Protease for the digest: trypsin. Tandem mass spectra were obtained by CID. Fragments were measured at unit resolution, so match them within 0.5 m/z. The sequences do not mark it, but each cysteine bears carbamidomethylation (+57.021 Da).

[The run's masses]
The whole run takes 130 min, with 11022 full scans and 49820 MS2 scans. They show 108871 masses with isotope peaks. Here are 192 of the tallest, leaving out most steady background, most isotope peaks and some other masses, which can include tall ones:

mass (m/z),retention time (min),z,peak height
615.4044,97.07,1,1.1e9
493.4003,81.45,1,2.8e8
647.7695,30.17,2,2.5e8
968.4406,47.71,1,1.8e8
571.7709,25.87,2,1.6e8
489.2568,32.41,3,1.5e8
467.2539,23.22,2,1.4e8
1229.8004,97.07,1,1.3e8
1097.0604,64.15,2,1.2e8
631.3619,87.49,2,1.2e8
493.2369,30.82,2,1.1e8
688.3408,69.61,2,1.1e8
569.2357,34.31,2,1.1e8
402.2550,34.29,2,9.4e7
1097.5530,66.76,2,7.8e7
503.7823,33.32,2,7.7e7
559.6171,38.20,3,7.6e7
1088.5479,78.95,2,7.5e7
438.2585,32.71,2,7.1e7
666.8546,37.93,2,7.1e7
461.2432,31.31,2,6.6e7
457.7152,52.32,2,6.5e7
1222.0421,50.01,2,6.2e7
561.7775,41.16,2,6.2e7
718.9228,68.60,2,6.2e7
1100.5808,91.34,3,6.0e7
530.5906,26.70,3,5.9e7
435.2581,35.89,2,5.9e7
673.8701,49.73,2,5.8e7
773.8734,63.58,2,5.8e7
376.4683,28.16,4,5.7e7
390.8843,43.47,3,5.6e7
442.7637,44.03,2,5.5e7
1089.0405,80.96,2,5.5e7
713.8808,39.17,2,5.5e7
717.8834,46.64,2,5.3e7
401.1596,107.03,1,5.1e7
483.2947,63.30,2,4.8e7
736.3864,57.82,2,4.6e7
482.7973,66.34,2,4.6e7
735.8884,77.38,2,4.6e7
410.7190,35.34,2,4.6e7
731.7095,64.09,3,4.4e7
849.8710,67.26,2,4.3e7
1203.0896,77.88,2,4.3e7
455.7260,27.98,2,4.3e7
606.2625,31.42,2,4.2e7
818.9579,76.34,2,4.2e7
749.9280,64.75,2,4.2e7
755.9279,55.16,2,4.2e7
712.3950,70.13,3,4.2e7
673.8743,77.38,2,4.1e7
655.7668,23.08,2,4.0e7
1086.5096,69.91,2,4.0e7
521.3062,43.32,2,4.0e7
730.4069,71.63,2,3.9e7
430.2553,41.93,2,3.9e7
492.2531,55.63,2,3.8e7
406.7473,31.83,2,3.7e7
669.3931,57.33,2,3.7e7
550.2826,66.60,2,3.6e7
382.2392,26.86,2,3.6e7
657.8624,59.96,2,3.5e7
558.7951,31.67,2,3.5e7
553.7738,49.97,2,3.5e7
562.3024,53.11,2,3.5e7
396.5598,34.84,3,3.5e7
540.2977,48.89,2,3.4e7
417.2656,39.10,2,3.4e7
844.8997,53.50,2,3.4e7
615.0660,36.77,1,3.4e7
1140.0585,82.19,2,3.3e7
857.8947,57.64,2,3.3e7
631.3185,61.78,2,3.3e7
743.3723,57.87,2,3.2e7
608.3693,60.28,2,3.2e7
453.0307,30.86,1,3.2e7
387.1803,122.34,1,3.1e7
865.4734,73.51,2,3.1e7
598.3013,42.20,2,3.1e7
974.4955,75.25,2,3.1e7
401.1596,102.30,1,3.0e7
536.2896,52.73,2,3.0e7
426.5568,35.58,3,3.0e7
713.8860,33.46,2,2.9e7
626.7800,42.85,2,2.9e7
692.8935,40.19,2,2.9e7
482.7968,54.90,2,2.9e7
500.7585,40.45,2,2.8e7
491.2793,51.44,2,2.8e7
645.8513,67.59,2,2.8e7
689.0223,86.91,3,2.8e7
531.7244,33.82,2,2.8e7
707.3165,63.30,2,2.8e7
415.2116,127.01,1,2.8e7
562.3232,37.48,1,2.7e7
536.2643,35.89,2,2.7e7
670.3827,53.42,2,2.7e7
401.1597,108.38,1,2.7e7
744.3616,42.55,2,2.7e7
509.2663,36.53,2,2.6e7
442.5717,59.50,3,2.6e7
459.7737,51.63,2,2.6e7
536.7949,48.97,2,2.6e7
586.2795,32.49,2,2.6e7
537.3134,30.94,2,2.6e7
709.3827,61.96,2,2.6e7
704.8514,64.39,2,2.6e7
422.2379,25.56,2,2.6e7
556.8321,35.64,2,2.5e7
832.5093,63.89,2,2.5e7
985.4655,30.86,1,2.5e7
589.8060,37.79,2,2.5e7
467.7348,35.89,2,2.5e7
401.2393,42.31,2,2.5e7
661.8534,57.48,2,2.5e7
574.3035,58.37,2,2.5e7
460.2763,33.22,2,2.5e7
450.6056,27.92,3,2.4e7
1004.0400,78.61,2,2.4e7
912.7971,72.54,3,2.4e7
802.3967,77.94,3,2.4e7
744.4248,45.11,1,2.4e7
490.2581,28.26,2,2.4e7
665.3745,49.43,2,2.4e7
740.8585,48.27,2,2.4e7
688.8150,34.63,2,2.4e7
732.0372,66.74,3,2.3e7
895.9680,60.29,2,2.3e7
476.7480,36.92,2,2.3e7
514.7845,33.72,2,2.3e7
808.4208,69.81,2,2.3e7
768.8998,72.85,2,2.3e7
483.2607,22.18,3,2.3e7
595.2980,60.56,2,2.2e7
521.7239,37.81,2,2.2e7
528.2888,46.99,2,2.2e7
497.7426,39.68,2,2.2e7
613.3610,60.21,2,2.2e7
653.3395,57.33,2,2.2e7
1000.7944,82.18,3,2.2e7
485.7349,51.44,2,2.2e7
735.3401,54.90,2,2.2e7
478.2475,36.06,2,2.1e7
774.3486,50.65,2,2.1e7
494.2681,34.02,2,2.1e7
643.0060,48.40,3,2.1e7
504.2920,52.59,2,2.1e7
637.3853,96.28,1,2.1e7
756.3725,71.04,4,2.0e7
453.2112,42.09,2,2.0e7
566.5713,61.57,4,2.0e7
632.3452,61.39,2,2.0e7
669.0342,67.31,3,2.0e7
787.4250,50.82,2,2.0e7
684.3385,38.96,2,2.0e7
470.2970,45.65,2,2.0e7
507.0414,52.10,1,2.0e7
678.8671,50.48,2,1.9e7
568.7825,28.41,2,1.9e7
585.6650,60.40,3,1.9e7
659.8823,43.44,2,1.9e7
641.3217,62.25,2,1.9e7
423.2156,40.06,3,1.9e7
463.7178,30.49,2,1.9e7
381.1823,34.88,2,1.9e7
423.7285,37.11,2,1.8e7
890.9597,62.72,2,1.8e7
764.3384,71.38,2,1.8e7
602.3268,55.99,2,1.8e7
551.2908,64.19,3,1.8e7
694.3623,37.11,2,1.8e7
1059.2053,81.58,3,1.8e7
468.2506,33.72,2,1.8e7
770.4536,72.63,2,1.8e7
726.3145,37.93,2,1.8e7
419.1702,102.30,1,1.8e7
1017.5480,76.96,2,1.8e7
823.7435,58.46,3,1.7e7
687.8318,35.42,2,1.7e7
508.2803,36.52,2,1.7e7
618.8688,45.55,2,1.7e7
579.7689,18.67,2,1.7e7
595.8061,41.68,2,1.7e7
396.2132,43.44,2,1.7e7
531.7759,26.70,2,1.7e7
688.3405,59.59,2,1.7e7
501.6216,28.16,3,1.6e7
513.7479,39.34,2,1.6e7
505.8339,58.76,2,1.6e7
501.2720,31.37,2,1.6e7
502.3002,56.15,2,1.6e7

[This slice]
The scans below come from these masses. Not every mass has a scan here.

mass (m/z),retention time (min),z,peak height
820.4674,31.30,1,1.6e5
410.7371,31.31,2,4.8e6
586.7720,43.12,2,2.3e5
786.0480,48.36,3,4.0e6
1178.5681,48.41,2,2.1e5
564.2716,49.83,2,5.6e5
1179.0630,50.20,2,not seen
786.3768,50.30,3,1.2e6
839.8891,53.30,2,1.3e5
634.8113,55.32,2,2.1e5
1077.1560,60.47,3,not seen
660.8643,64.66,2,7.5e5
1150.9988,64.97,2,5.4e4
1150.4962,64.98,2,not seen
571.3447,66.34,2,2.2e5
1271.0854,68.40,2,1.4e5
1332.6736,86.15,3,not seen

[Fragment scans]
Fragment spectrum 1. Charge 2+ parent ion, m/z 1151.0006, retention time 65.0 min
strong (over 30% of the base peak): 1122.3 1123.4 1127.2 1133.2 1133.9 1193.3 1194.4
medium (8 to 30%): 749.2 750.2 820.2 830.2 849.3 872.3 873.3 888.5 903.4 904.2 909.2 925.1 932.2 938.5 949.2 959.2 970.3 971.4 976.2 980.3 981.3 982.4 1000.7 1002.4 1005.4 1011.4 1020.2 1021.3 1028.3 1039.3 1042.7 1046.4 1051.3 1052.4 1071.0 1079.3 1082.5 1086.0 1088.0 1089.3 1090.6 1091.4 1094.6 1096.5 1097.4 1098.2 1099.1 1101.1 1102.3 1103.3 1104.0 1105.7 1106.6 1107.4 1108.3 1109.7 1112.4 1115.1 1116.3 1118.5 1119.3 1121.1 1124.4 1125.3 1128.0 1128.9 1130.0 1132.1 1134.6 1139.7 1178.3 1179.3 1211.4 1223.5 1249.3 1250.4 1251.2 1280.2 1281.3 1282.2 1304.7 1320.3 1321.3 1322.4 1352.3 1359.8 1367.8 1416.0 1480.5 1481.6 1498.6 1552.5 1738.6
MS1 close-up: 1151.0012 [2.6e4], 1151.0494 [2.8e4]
Sequences that fit:
* SEKFDELMAAASAEAADGEEQT via the M+1 peak - 0.99
Labelled peaks: 749.2 y7, 820.2 y8, 849.3 b7, 949.2 y9, 980.3 b8, 981.3 b8 13C, 1020.2 y10, 1021.3 y10 13C, 1051.3 b9, 1122.3 b10, 1178.3 y12, 1179.3 y12 13C, 1193.3 b11, 1194.4 b11 13C, 1249.3 y13, 1480.5 b14

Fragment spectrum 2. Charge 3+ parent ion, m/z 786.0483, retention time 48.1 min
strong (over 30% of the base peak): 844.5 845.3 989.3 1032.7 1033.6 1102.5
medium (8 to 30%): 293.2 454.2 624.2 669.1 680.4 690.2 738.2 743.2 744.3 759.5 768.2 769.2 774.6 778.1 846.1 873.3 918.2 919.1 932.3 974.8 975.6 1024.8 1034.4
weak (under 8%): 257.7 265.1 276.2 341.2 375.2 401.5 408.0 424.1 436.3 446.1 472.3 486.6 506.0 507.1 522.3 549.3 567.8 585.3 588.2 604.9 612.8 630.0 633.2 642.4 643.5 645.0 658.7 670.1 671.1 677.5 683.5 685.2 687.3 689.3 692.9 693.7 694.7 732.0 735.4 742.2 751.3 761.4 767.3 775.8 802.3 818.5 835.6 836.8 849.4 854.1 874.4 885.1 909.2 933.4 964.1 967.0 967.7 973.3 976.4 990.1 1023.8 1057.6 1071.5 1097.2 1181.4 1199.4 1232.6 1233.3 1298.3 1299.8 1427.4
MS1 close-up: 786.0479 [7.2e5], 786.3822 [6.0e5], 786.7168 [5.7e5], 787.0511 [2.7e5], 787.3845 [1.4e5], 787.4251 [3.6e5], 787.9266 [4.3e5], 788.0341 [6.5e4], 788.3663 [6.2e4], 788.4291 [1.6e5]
Sequences that fit:
* YEDNFDSNSNVVVAITPTDKK - 0.99
Labelled peaks: 265.1 a2, 293.2 b2, 522.3 b4, 669.1 b5, 670.1 b5 13C, 689.3 y6, 743.2 y14^2, 778.1 b14^2 or y15-H2O^2, 844.5 y16^2, 873.3 y8, 874.4 y8 13C, 918.2 y17^2, 974.8 y18^2 or b18-H2O^2, 1032.7 y19^2, 1071.5 y10

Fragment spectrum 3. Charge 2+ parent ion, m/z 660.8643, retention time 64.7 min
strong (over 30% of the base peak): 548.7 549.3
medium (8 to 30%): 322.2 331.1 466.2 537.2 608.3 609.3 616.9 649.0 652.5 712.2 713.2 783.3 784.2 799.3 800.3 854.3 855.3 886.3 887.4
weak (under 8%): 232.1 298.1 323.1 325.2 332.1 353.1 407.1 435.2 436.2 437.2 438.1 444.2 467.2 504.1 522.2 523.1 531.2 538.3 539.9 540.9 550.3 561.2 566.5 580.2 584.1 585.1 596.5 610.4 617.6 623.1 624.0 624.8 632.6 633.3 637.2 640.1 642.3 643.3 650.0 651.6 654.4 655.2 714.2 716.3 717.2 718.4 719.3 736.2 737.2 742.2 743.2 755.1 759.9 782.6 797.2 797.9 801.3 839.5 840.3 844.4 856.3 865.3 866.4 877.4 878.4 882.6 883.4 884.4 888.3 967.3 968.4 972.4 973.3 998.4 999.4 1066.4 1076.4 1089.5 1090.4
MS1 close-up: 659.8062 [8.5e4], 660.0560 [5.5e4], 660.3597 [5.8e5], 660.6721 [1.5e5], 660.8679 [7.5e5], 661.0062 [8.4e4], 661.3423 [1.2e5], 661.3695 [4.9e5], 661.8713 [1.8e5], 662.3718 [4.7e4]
Sequences that fit:
* (-17.03)-QIPLSGPNSIVGR - 0.99
Labelled peaks: 232.1 y2, 322.2 b3, 331.1 y3, 435.2 b4, 444.2 y4, 504.1 b5-H2O, 522.2 b5, 523.1 b5 13C, 531.2 y5, 549.3 y11^2, 561.2 b6-H2O, 652.5 precursor-NH3^2, 742.2 y7, 799.3 y8, 800.3 y8 13C, 877.4 b9, 886.3 y9, 887.4 y9 13C, 972.4 b10-H2O, 1089.5 b11, 1090.4 b11 13C

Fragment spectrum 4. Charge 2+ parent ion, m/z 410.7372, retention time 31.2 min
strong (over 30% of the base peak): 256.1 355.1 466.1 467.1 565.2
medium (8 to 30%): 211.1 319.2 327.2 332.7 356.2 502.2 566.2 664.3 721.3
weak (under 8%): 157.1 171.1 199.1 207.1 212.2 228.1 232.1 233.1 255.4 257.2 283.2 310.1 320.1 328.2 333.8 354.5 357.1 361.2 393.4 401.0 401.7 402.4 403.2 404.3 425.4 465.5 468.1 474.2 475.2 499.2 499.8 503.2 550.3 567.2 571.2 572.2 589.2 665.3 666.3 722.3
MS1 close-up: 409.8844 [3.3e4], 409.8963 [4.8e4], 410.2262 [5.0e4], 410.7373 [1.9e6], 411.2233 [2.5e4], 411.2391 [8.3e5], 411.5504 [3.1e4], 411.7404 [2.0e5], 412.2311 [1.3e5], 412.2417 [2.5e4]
Sequences that fit:
* VGVVFSGR - 0.99
Labelled peaks: 232.1 y2, 256.1 b3, 319.2 y3, 327.2 a4, 332.7 y6^2, 355.1 b4, 356.2 b4 13C, 401.7 precursor-H2O^2, 466.1 y4, 467.1 y4 13C, 474.2 a5, 502.2 b5, 503.2 b5 13C, 565.2 y5, 566.2 y5 13C, 589.2 b6, 664.3 y6, 665.3 y6 13C, 721.3 y7, 722.3 y7 13C

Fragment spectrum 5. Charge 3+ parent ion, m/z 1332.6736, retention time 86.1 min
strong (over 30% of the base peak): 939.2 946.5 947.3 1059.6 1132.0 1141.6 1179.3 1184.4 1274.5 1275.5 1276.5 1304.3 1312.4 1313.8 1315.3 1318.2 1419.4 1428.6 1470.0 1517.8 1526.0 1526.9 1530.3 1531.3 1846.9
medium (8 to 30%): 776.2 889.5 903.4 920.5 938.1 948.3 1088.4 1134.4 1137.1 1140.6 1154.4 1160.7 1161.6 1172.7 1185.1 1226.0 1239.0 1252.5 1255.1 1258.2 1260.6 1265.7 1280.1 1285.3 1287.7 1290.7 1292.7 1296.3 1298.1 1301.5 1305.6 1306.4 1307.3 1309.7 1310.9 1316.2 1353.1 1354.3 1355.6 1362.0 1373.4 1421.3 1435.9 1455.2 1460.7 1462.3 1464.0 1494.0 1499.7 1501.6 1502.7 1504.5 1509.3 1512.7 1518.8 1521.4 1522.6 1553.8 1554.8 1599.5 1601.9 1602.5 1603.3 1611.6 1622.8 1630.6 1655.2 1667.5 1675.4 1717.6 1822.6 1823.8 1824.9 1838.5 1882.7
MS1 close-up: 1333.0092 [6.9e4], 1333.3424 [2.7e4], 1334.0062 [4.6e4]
Sequences that fit:
* LLAHLGFSVPEESIETVQDDVSQQVNTLGLEDNIASK - 0.90
Labelled peaks: 776.2 y7, 889.5 y8, 920.5 b9-H2O, 946.5 y9, 947.3 y9 13C, 1059.6 y10, 1137.1 y21^2, 1140.6 b21^2, 1160.7 y11, 1161.6 y11 13C, 1184.4 b22^2, 1274.5 y12, 1275.5 y12 13C, 1312.4 b24^2, 1501.6 y14, 1502.7 y14 13C, 1526.0 b28^2, 1622.8 b15 or y30^2, 1675.4 b31^2, 1846.9 b34^2

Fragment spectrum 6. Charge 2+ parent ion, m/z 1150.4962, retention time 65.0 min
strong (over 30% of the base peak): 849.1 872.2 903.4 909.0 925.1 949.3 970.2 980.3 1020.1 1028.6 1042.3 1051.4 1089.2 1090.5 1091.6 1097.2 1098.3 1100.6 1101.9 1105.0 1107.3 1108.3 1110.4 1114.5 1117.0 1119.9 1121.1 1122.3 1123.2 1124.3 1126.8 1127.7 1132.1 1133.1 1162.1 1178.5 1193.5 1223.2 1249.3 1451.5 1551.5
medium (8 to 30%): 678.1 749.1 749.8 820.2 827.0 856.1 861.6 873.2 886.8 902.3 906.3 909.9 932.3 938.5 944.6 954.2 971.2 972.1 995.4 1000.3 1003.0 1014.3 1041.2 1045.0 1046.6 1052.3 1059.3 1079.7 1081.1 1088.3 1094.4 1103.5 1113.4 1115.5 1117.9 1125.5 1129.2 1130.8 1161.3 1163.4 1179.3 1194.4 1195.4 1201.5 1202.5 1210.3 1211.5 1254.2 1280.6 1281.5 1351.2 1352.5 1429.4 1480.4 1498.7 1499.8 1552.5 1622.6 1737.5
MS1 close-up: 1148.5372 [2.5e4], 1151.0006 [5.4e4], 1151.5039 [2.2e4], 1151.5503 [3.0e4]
Sequences that fit:
* SEKFDELMAAASAEAADGEEQT - 0.99
Labelled peaks: 678.1 y6, 749.1 y7, 820.2 y8, 849.1 b7, 932.3 y9-NH3, 949.3 y9, 980.3 b8, 1020.1 y10, 1042.3 y20^2, 1051.4 b9, 1052.3 b9 13C, 1094.4 a10, 1107.3 y11, 1108.3 y11 13C, 1122.3 b10, 1178.5 y12, 1179.3 y12 13C, 1193.5 b11, 1194.4 b11 13C, 1249.3 y13, 1280.6 b12, 1281.5 b12 13C, 1451.5 y15, 1480.4 b14, 1551.5 b15, 1552.5 b15 13C, 1622.6 b16, 1737.5 b17

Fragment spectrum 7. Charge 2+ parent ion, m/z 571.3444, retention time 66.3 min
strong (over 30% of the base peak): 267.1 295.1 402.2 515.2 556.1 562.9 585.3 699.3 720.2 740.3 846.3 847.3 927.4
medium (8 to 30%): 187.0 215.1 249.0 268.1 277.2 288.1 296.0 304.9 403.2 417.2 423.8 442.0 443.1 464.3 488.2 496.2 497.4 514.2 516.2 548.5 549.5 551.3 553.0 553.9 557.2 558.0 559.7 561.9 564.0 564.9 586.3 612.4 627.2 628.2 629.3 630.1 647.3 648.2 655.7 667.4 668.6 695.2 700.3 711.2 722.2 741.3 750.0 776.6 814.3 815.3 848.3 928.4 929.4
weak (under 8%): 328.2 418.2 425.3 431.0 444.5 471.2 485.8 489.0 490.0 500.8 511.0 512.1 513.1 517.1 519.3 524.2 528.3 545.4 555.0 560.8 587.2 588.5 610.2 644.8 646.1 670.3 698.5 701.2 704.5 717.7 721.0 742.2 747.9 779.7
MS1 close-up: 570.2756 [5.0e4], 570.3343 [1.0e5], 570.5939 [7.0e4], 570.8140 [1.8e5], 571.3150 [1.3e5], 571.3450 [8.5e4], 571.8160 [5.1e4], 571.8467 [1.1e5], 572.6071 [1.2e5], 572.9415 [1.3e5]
Sequences that fit:
* TLLDALIPASK - 0.99
Labelled peaks: 187.0 a2, 215.1 b2, 328.2 b3, 402.2 y4, 403.2 y4 13C, 443.1 b4, 464.3 y9^2, 496.2 b5-H2O, 514.2 b5, 515.2 y5, 516.2 y5 13C, 627.2 b6, 628.2 y6, 629.3 y6 13C, 699.3 y7, 700.3 y7 13C, 740.3 b7, 741.3 b7 13C, 814.3 y8, 927.4 y9, 928.4 y9 13C

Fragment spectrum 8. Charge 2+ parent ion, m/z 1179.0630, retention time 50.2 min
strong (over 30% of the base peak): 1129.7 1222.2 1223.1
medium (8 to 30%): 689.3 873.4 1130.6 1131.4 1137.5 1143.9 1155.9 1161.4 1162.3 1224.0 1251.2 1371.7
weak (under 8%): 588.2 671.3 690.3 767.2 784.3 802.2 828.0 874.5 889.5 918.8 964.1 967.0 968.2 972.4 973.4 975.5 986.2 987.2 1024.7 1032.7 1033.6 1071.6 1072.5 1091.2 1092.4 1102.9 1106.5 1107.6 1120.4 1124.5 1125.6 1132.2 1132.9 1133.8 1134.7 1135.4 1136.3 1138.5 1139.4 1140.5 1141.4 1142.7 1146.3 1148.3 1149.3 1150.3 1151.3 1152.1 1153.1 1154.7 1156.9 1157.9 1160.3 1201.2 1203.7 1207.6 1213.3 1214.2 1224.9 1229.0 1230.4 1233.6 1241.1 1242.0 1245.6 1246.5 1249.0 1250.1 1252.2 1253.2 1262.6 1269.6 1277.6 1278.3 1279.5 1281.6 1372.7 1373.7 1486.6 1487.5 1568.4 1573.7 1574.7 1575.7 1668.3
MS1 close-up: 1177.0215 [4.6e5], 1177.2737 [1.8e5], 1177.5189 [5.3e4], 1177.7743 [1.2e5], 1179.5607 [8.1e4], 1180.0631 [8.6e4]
Compared with scan 2, the neutral mass is about 0.99 Da heavier. Recurring here: that scan's y6, y8 and y10.
Sequences that fit:
* YEDNFDSN(+0.98)SNVVVAITPTDKK - 0.80
* YEDNFDSNSN(+0.98)VVVAITPTDKK - 0.10
Labelled peaks under the best match: 588.2 y5, 671.3 y6-H2O, 689.3 y6, 690.3 y6 13C, 767.2 b6-NH3, 873.4 y8, 874.5 y8 13C, 968.2 b8-H2O, 986.2 b8, 987.2 b8 13C, 1071.6 y10, 1072.5 y10 13C, 1371.7 y13, 1372.7 y13 13C, 1573.7 y15, 1574.7 y15 13C

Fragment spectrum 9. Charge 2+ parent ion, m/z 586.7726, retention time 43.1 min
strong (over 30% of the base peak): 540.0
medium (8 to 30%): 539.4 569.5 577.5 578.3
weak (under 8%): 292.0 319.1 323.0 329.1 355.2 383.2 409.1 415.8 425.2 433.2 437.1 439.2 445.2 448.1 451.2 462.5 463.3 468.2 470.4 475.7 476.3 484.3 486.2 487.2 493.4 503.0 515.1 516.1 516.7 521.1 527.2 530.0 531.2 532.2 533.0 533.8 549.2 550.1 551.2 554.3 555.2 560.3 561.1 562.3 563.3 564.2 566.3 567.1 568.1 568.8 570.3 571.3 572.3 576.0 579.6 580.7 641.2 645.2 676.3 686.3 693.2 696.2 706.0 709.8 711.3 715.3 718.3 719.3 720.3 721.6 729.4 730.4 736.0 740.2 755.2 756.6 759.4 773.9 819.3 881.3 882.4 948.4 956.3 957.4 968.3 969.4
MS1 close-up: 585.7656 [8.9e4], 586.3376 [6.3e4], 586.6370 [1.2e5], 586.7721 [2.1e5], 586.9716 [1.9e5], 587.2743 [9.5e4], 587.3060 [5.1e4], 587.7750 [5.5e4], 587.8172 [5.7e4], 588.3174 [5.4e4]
Sequences that fit:
* FGSYWVNN(+0.98)GK - 0.95
Labelled peaks: 433.2 y4, 437.1 b4-H2O, 532.2 y5, 533.0 y5 13C, 577.5 precursor-H2O^2, 641.2 b5, 718.3 y6, 719.3 y6 13C, 969.4 b8

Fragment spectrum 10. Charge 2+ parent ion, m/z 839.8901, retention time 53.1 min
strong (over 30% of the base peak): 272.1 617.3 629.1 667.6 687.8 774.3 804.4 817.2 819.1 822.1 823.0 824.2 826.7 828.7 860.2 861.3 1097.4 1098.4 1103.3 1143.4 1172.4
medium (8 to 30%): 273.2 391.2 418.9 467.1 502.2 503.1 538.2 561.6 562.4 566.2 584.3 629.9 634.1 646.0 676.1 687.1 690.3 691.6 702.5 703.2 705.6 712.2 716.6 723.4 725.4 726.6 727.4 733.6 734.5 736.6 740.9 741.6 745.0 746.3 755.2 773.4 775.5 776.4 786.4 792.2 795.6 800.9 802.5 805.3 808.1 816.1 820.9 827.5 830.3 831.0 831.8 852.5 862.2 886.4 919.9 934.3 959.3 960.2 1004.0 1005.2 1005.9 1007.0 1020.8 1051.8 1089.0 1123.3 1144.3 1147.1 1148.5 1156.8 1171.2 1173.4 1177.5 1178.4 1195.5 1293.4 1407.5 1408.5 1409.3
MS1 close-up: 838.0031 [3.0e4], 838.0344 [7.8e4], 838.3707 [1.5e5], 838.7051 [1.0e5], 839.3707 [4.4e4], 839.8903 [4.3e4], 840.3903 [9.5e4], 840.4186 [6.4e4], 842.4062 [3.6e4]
Sequences that fit:
* LVTENYVDGWDDPR - 0.99
Labelled peaks: 272.1 y2, 502.2 y4, 561.6 y9^2, 703.2 b6-NH3, 831.0 precursor-H2O^2, 860.2 y7, 934.3 b8, 959.3 y8, 960.2 y8 13C, 1177.5 b10, 1407.5 b12, 1408.5 b12 13C

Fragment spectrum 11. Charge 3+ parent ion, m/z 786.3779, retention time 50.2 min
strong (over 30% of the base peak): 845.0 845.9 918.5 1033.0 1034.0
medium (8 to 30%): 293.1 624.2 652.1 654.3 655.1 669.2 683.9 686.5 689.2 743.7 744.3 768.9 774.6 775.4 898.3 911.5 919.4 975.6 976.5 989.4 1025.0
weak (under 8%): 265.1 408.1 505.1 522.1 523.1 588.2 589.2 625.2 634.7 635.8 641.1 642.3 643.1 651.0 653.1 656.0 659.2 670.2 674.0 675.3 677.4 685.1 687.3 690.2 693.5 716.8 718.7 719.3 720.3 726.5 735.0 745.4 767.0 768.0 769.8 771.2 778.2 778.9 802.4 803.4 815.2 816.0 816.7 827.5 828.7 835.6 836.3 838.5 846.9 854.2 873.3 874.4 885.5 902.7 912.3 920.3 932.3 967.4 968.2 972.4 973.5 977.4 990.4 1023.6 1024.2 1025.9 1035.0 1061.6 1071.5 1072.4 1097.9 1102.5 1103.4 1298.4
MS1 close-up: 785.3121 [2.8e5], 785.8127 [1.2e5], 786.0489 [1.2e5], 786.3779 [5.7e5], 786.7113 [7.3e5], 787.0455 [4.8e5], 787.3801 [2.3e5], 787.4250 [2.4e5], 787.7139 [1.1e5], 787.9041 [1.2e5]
Compared with scan 2, the neutral mass is about 0.99 Da heavier. Recurring here: that scan's b2, b4, b5, y6, y8, y10, y17^2 and y19^2.
Sequences that fit:
* YEDNFDSNSN(+0.98)VVVAITPTDKK - 0.65
* YEDNFDSN(+0.98)SNVVVAITPTDKK - 0.30
Labelled peaks under the best match: 265.1 a2, 293.1 b2, 408.1 b3, 522.1 b4, 523.1 b4 13C, 588.2 y5, 589.2 y5 13C, 652.1 b5-NH3, 653.1 b5-NH3 13C, 669.2 b5, 670.2 b5 13C, 689.2 y6, 690.2 y6 13C, 744.3 y14^2, 802.4 y7, 845.0 y16^2, 873.3 y8, 918.5 y17^2, 972.4 y9, 975.6 y18^2 or b18-H2O^2, 1033.0 y19^2, 1071.5 y10, 1072.4 b9

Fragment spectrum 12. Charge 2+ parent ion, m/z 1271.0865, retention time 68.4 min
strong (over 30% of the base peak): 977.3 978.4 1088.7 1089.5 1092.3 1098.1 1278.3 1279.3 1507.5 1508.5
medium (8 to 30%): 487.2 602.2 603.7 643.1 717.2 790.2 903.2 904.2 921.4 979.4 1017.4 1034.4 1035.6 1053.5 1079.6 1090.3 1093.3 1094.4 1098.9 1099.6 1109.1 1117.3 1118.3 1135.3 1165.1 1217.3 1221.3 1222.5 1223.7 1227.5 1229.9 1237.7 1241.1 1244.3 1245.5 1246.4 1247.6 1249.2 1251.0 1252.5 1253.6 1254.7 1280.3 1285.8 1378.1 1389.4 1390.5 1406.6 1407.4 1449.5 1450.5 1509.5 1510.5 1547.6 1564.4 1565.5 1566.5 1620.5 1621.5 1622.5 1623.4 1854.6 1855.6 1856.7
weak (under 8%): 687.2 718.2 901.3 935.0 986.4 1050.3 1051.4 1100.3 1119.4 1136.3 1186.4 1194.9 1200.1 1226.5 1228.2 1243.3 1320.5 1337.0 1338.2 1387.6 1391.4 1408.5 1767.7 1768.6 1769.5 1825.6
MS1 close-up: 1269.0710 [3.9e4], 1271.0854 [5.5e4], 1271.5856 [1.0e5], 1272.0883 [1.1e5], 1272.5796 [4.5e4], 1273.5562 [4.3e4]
Sequences that fit:
* ISEDEISFLTQGEDPYDDNVVR - 0.85
* another sequence or form - 0.15
Labelled peaks: 487.2 y4, 602.2 y5, 687.2 b6, 717.2 y6, 903.2 b8-H2O, 921.4 b8, 977.3 y8, 978.4 y8 13C, 1034.4 b9, 1035.6 b9 13C, 1092.3 y9, 1093.3 y9 13C, 1117.3 b10-H2O, 1118.3 b10-H2O 13C, 1135.3 b10, 1136.3 b10 13C, 1221.3 y10, 1245.5 b11-H2O, 1278.3 y11, 1279.3 y11 13C, 1320.5 b12, 1389.4 y12-NH3, 1406.6 y12, 1449.5 b13, 1450.5 b13 13C, 1507.5 y13, 1508.5 y13 13C, 1547.6 b14-NH3, 1564.4 b14, 1565.5 b14 13C, 1620.5 y14, 1767.7 y15, 1768.6 y15 13C, 1854.6 y16, 1855.6 y16 13C

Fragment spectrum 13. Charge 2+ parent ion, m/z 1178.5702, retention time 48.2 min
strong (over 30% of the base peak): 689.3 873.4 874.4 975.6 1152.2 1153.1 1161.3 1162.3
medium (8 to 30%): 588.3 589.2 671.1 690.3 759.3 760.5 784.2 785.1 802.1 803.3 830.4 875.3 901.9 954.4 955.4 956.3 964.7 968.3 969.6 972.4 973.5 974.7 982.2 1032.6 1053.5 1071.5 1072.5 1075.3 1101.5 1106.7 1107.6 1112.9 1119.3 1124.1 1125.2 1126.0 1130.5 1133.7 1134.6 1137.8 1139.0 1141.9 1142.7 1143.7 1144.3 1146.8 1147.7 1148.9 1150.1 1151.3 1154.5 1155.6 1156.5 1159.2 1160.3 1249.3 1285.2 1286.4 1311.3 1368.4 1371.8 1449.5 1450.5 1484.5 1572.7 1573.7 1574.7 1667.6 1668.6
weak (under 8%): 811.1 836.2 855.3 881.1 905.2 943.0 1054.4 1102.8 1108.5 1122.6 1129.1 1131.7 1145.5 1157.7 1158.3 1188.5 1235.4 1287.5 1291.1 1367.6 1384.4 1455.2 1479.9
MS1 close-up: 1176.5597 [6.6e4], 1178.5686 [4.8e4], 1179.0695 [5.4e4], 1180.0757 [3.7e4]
The same neutral mass as scan 2, in a different charge state and at about the same time. Recurring here: that scan's y6, y8, y10 and y19^2.
Sequences that fit:
* YEDNFDSNSNVVVAITPTDKK - 0.99
Labelled peaks: 588.3 y5, 589.2 y5 13C, 689.3 y6, 690.3 y6 13C, 784.2 b6, 855.3 y8-H2O, 873.4 y8, 874.4 y8 13C, 968.3 b8-NH3, 972.4 y9, 973.5 y9 13C, 1032.6 y19^2, 1071.5 y10, 1072.5 b9, 1158.3 a10, 1367.6 b12-NH3, 1371.8 y13, 1384.4 b12, 1572.7 y15

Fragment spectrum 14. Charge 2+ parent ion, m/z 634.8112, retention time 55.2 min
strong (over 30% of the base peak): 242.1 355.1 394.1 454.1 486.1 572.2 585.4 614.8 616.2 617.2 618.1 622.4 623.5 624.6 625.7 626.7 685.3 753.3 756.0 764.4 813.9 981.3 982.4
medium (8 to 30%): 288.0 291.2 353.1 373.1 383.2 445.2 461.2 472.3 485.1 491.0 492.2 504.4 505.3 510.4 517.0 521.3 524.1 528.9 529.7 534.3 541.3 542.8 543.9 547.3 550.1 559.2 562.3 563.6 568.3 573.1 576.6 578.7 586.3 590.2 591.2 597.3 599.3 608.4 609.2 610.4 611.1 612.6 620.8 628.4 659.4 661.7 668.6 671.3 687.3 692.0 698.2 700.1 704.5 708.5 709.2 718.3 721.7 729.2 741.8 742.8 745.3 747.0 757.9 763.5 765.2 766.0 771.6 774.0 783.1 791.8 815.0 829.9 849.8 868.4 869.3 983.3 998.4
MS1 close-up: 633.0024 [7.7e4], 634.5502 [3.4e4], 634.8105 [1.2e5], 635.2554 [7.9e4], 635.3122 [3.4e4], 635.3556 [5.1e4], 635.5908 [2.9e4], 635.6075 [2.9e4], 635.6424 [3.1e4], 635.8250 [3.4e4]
Sequences that fit:
* WTLDYEGIGSK - 0.70
* another sequence or form - 0.30
Labelled peaks: 288.0 b2, 291.2 y3, 373.1 a3, 383.2 b3-H2O, 461.2 y5, 590.2 y6, 625.7 precursor-H2O^2, 753.3 y7, 868.4 y8, 981.3 y9, 982.4 y9 13C

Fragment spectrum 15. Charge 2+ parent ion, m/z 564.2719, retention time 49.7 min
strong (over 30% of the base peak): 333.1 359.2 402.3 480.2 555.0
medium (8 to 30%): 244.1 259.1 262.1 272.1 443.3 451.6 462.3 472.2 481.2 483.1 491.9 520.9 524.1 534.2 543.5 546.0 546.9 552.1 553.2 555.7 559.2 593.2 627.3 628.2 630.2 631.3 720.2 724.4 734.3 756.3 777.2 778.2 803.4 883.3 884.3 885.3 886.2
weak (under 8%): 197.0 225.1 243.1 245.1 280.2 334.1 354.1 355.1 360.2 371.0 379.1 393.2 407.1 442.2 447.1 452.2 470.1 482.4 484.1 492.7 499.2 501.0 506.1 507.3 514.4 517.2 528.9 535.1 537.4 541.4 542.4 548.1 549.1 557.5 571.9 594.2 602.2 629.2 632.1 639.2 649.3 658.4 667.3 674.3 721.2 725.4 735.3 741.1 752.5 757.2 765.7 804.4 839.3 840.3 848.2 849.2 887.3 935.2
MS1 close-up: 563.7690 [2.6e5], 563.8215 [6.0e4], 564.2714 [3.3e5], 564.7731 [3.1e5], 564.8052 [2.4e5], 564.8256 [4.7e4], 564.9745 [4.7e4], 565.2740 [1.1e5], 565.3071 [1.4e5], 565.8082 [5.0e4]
Sequences that fit:
* EIEEFFASR - 0.99
Labelled peaks: 225.1 b2-H2O, 243.1 b2, 244.1 y2-H2O, 262.1 y2, 333.1 y3, 354.1 b3-H2O, 443.3 y7^2, 480.2 y4, 481.2 y4 13C, 483.1 b4-H2O, 484.1 b4-H2O 13C, 555.0 precursor-H2O^2, 627.3 y5, 628.2 y5 13C, 630.2 b5-H2O, 631.3 b5-H2O 13C, 756.3 y6, 757.2 y6 13C, 848.2 b7-H2O, 849.2 b7-H2O 13C, 885.3 y7, 886.2 y7 13C

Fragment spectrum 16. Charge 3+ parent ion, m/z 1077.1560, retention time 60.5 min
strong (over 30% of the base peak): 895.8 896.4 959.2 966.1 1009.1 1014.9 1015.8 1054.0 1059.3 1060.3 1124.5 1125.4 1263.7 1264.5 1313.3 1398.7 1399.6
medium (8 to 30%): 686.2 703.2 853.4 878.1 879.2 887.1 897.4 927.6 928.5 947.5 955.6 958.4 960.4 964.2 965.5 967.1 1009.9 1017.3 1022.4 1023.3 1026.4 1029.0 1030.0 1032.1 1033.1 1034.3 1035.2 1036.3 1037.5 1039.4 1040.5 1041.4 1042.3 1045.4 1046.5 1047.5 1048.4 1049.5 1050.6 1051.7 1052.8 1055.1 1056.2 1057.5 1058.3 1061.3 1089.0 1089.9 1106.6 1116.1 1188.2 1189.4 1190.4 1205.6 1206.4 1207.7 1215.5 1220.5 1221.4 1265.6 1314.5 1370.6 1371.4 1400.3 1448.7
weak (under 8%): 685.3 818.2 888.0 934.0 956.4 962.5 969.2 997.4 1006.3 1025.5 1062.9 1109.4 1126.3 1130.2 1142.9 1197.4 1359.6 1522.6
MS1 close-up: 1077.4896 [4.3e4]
Sequences that fit:
* SVFVGNVDYACTPEEVQQHFQSCGTVNR via the M+1 peak - 0.85
* another sequence or form - 0.15
Labelled peaks: 685.3 b7-H2O, 818.2 b8, 958.4 y16^2, 966.1 y25^3, 1009.1 y17^2, 1014.9 y26^3, 1089.0 y18^2, 1124.5 y19^2, 1205.6 y10, 1263.7 y21^2, 1313.3 y22^2, 1370.6 b24^2 or y23^2, 1398.7 y24^2, 1522.6 b14-NH3

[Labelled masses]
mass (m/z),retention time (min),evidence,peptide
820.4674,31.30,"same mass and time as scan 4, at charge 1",VGVVFSGR
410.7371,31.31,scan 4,VGVVFSGR
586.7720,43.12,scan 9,FGSYWVNN(+0.98)GK
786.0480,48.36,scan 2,YEDNFDSNSNVVVAITPTDKK
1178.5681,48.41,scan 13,YEDNFDSNSNVVVAITPTDKK
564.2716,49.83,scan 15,EIEEFFASR
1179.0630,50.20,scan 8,YEDNFDSN(+0.98)SNVVVAITPTDKK (site uncertain)
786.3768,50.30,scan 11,YEDNFDSNSN(+0.98)VVVAITPTDKK (site uncertain)
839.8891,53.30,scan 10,LVTENYVDGWDDPR
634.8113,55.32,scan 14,WTLDYEGIGSK (uncertain)
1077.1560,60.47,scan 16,SVFVGNVDYACTPEEVQQHFQSCGTVNR via the M+1 peak
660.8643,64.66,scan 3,(-17.03)-QIPLSGPNSIVGR
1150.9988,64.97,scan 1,SEKFDELMAAASAEAADGEEQT via the M+1 peak
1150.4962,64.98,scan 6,SEKFDELMAAASAEAADGEEQT
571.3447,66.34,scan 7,TLLDALIPASK
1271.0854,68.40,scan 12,ISEDEISFLTQGEDPYDDNVVR
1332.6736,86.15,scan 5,LLAHLGFSVPEESIETVQDDVSQQVNTLGLEDNIASK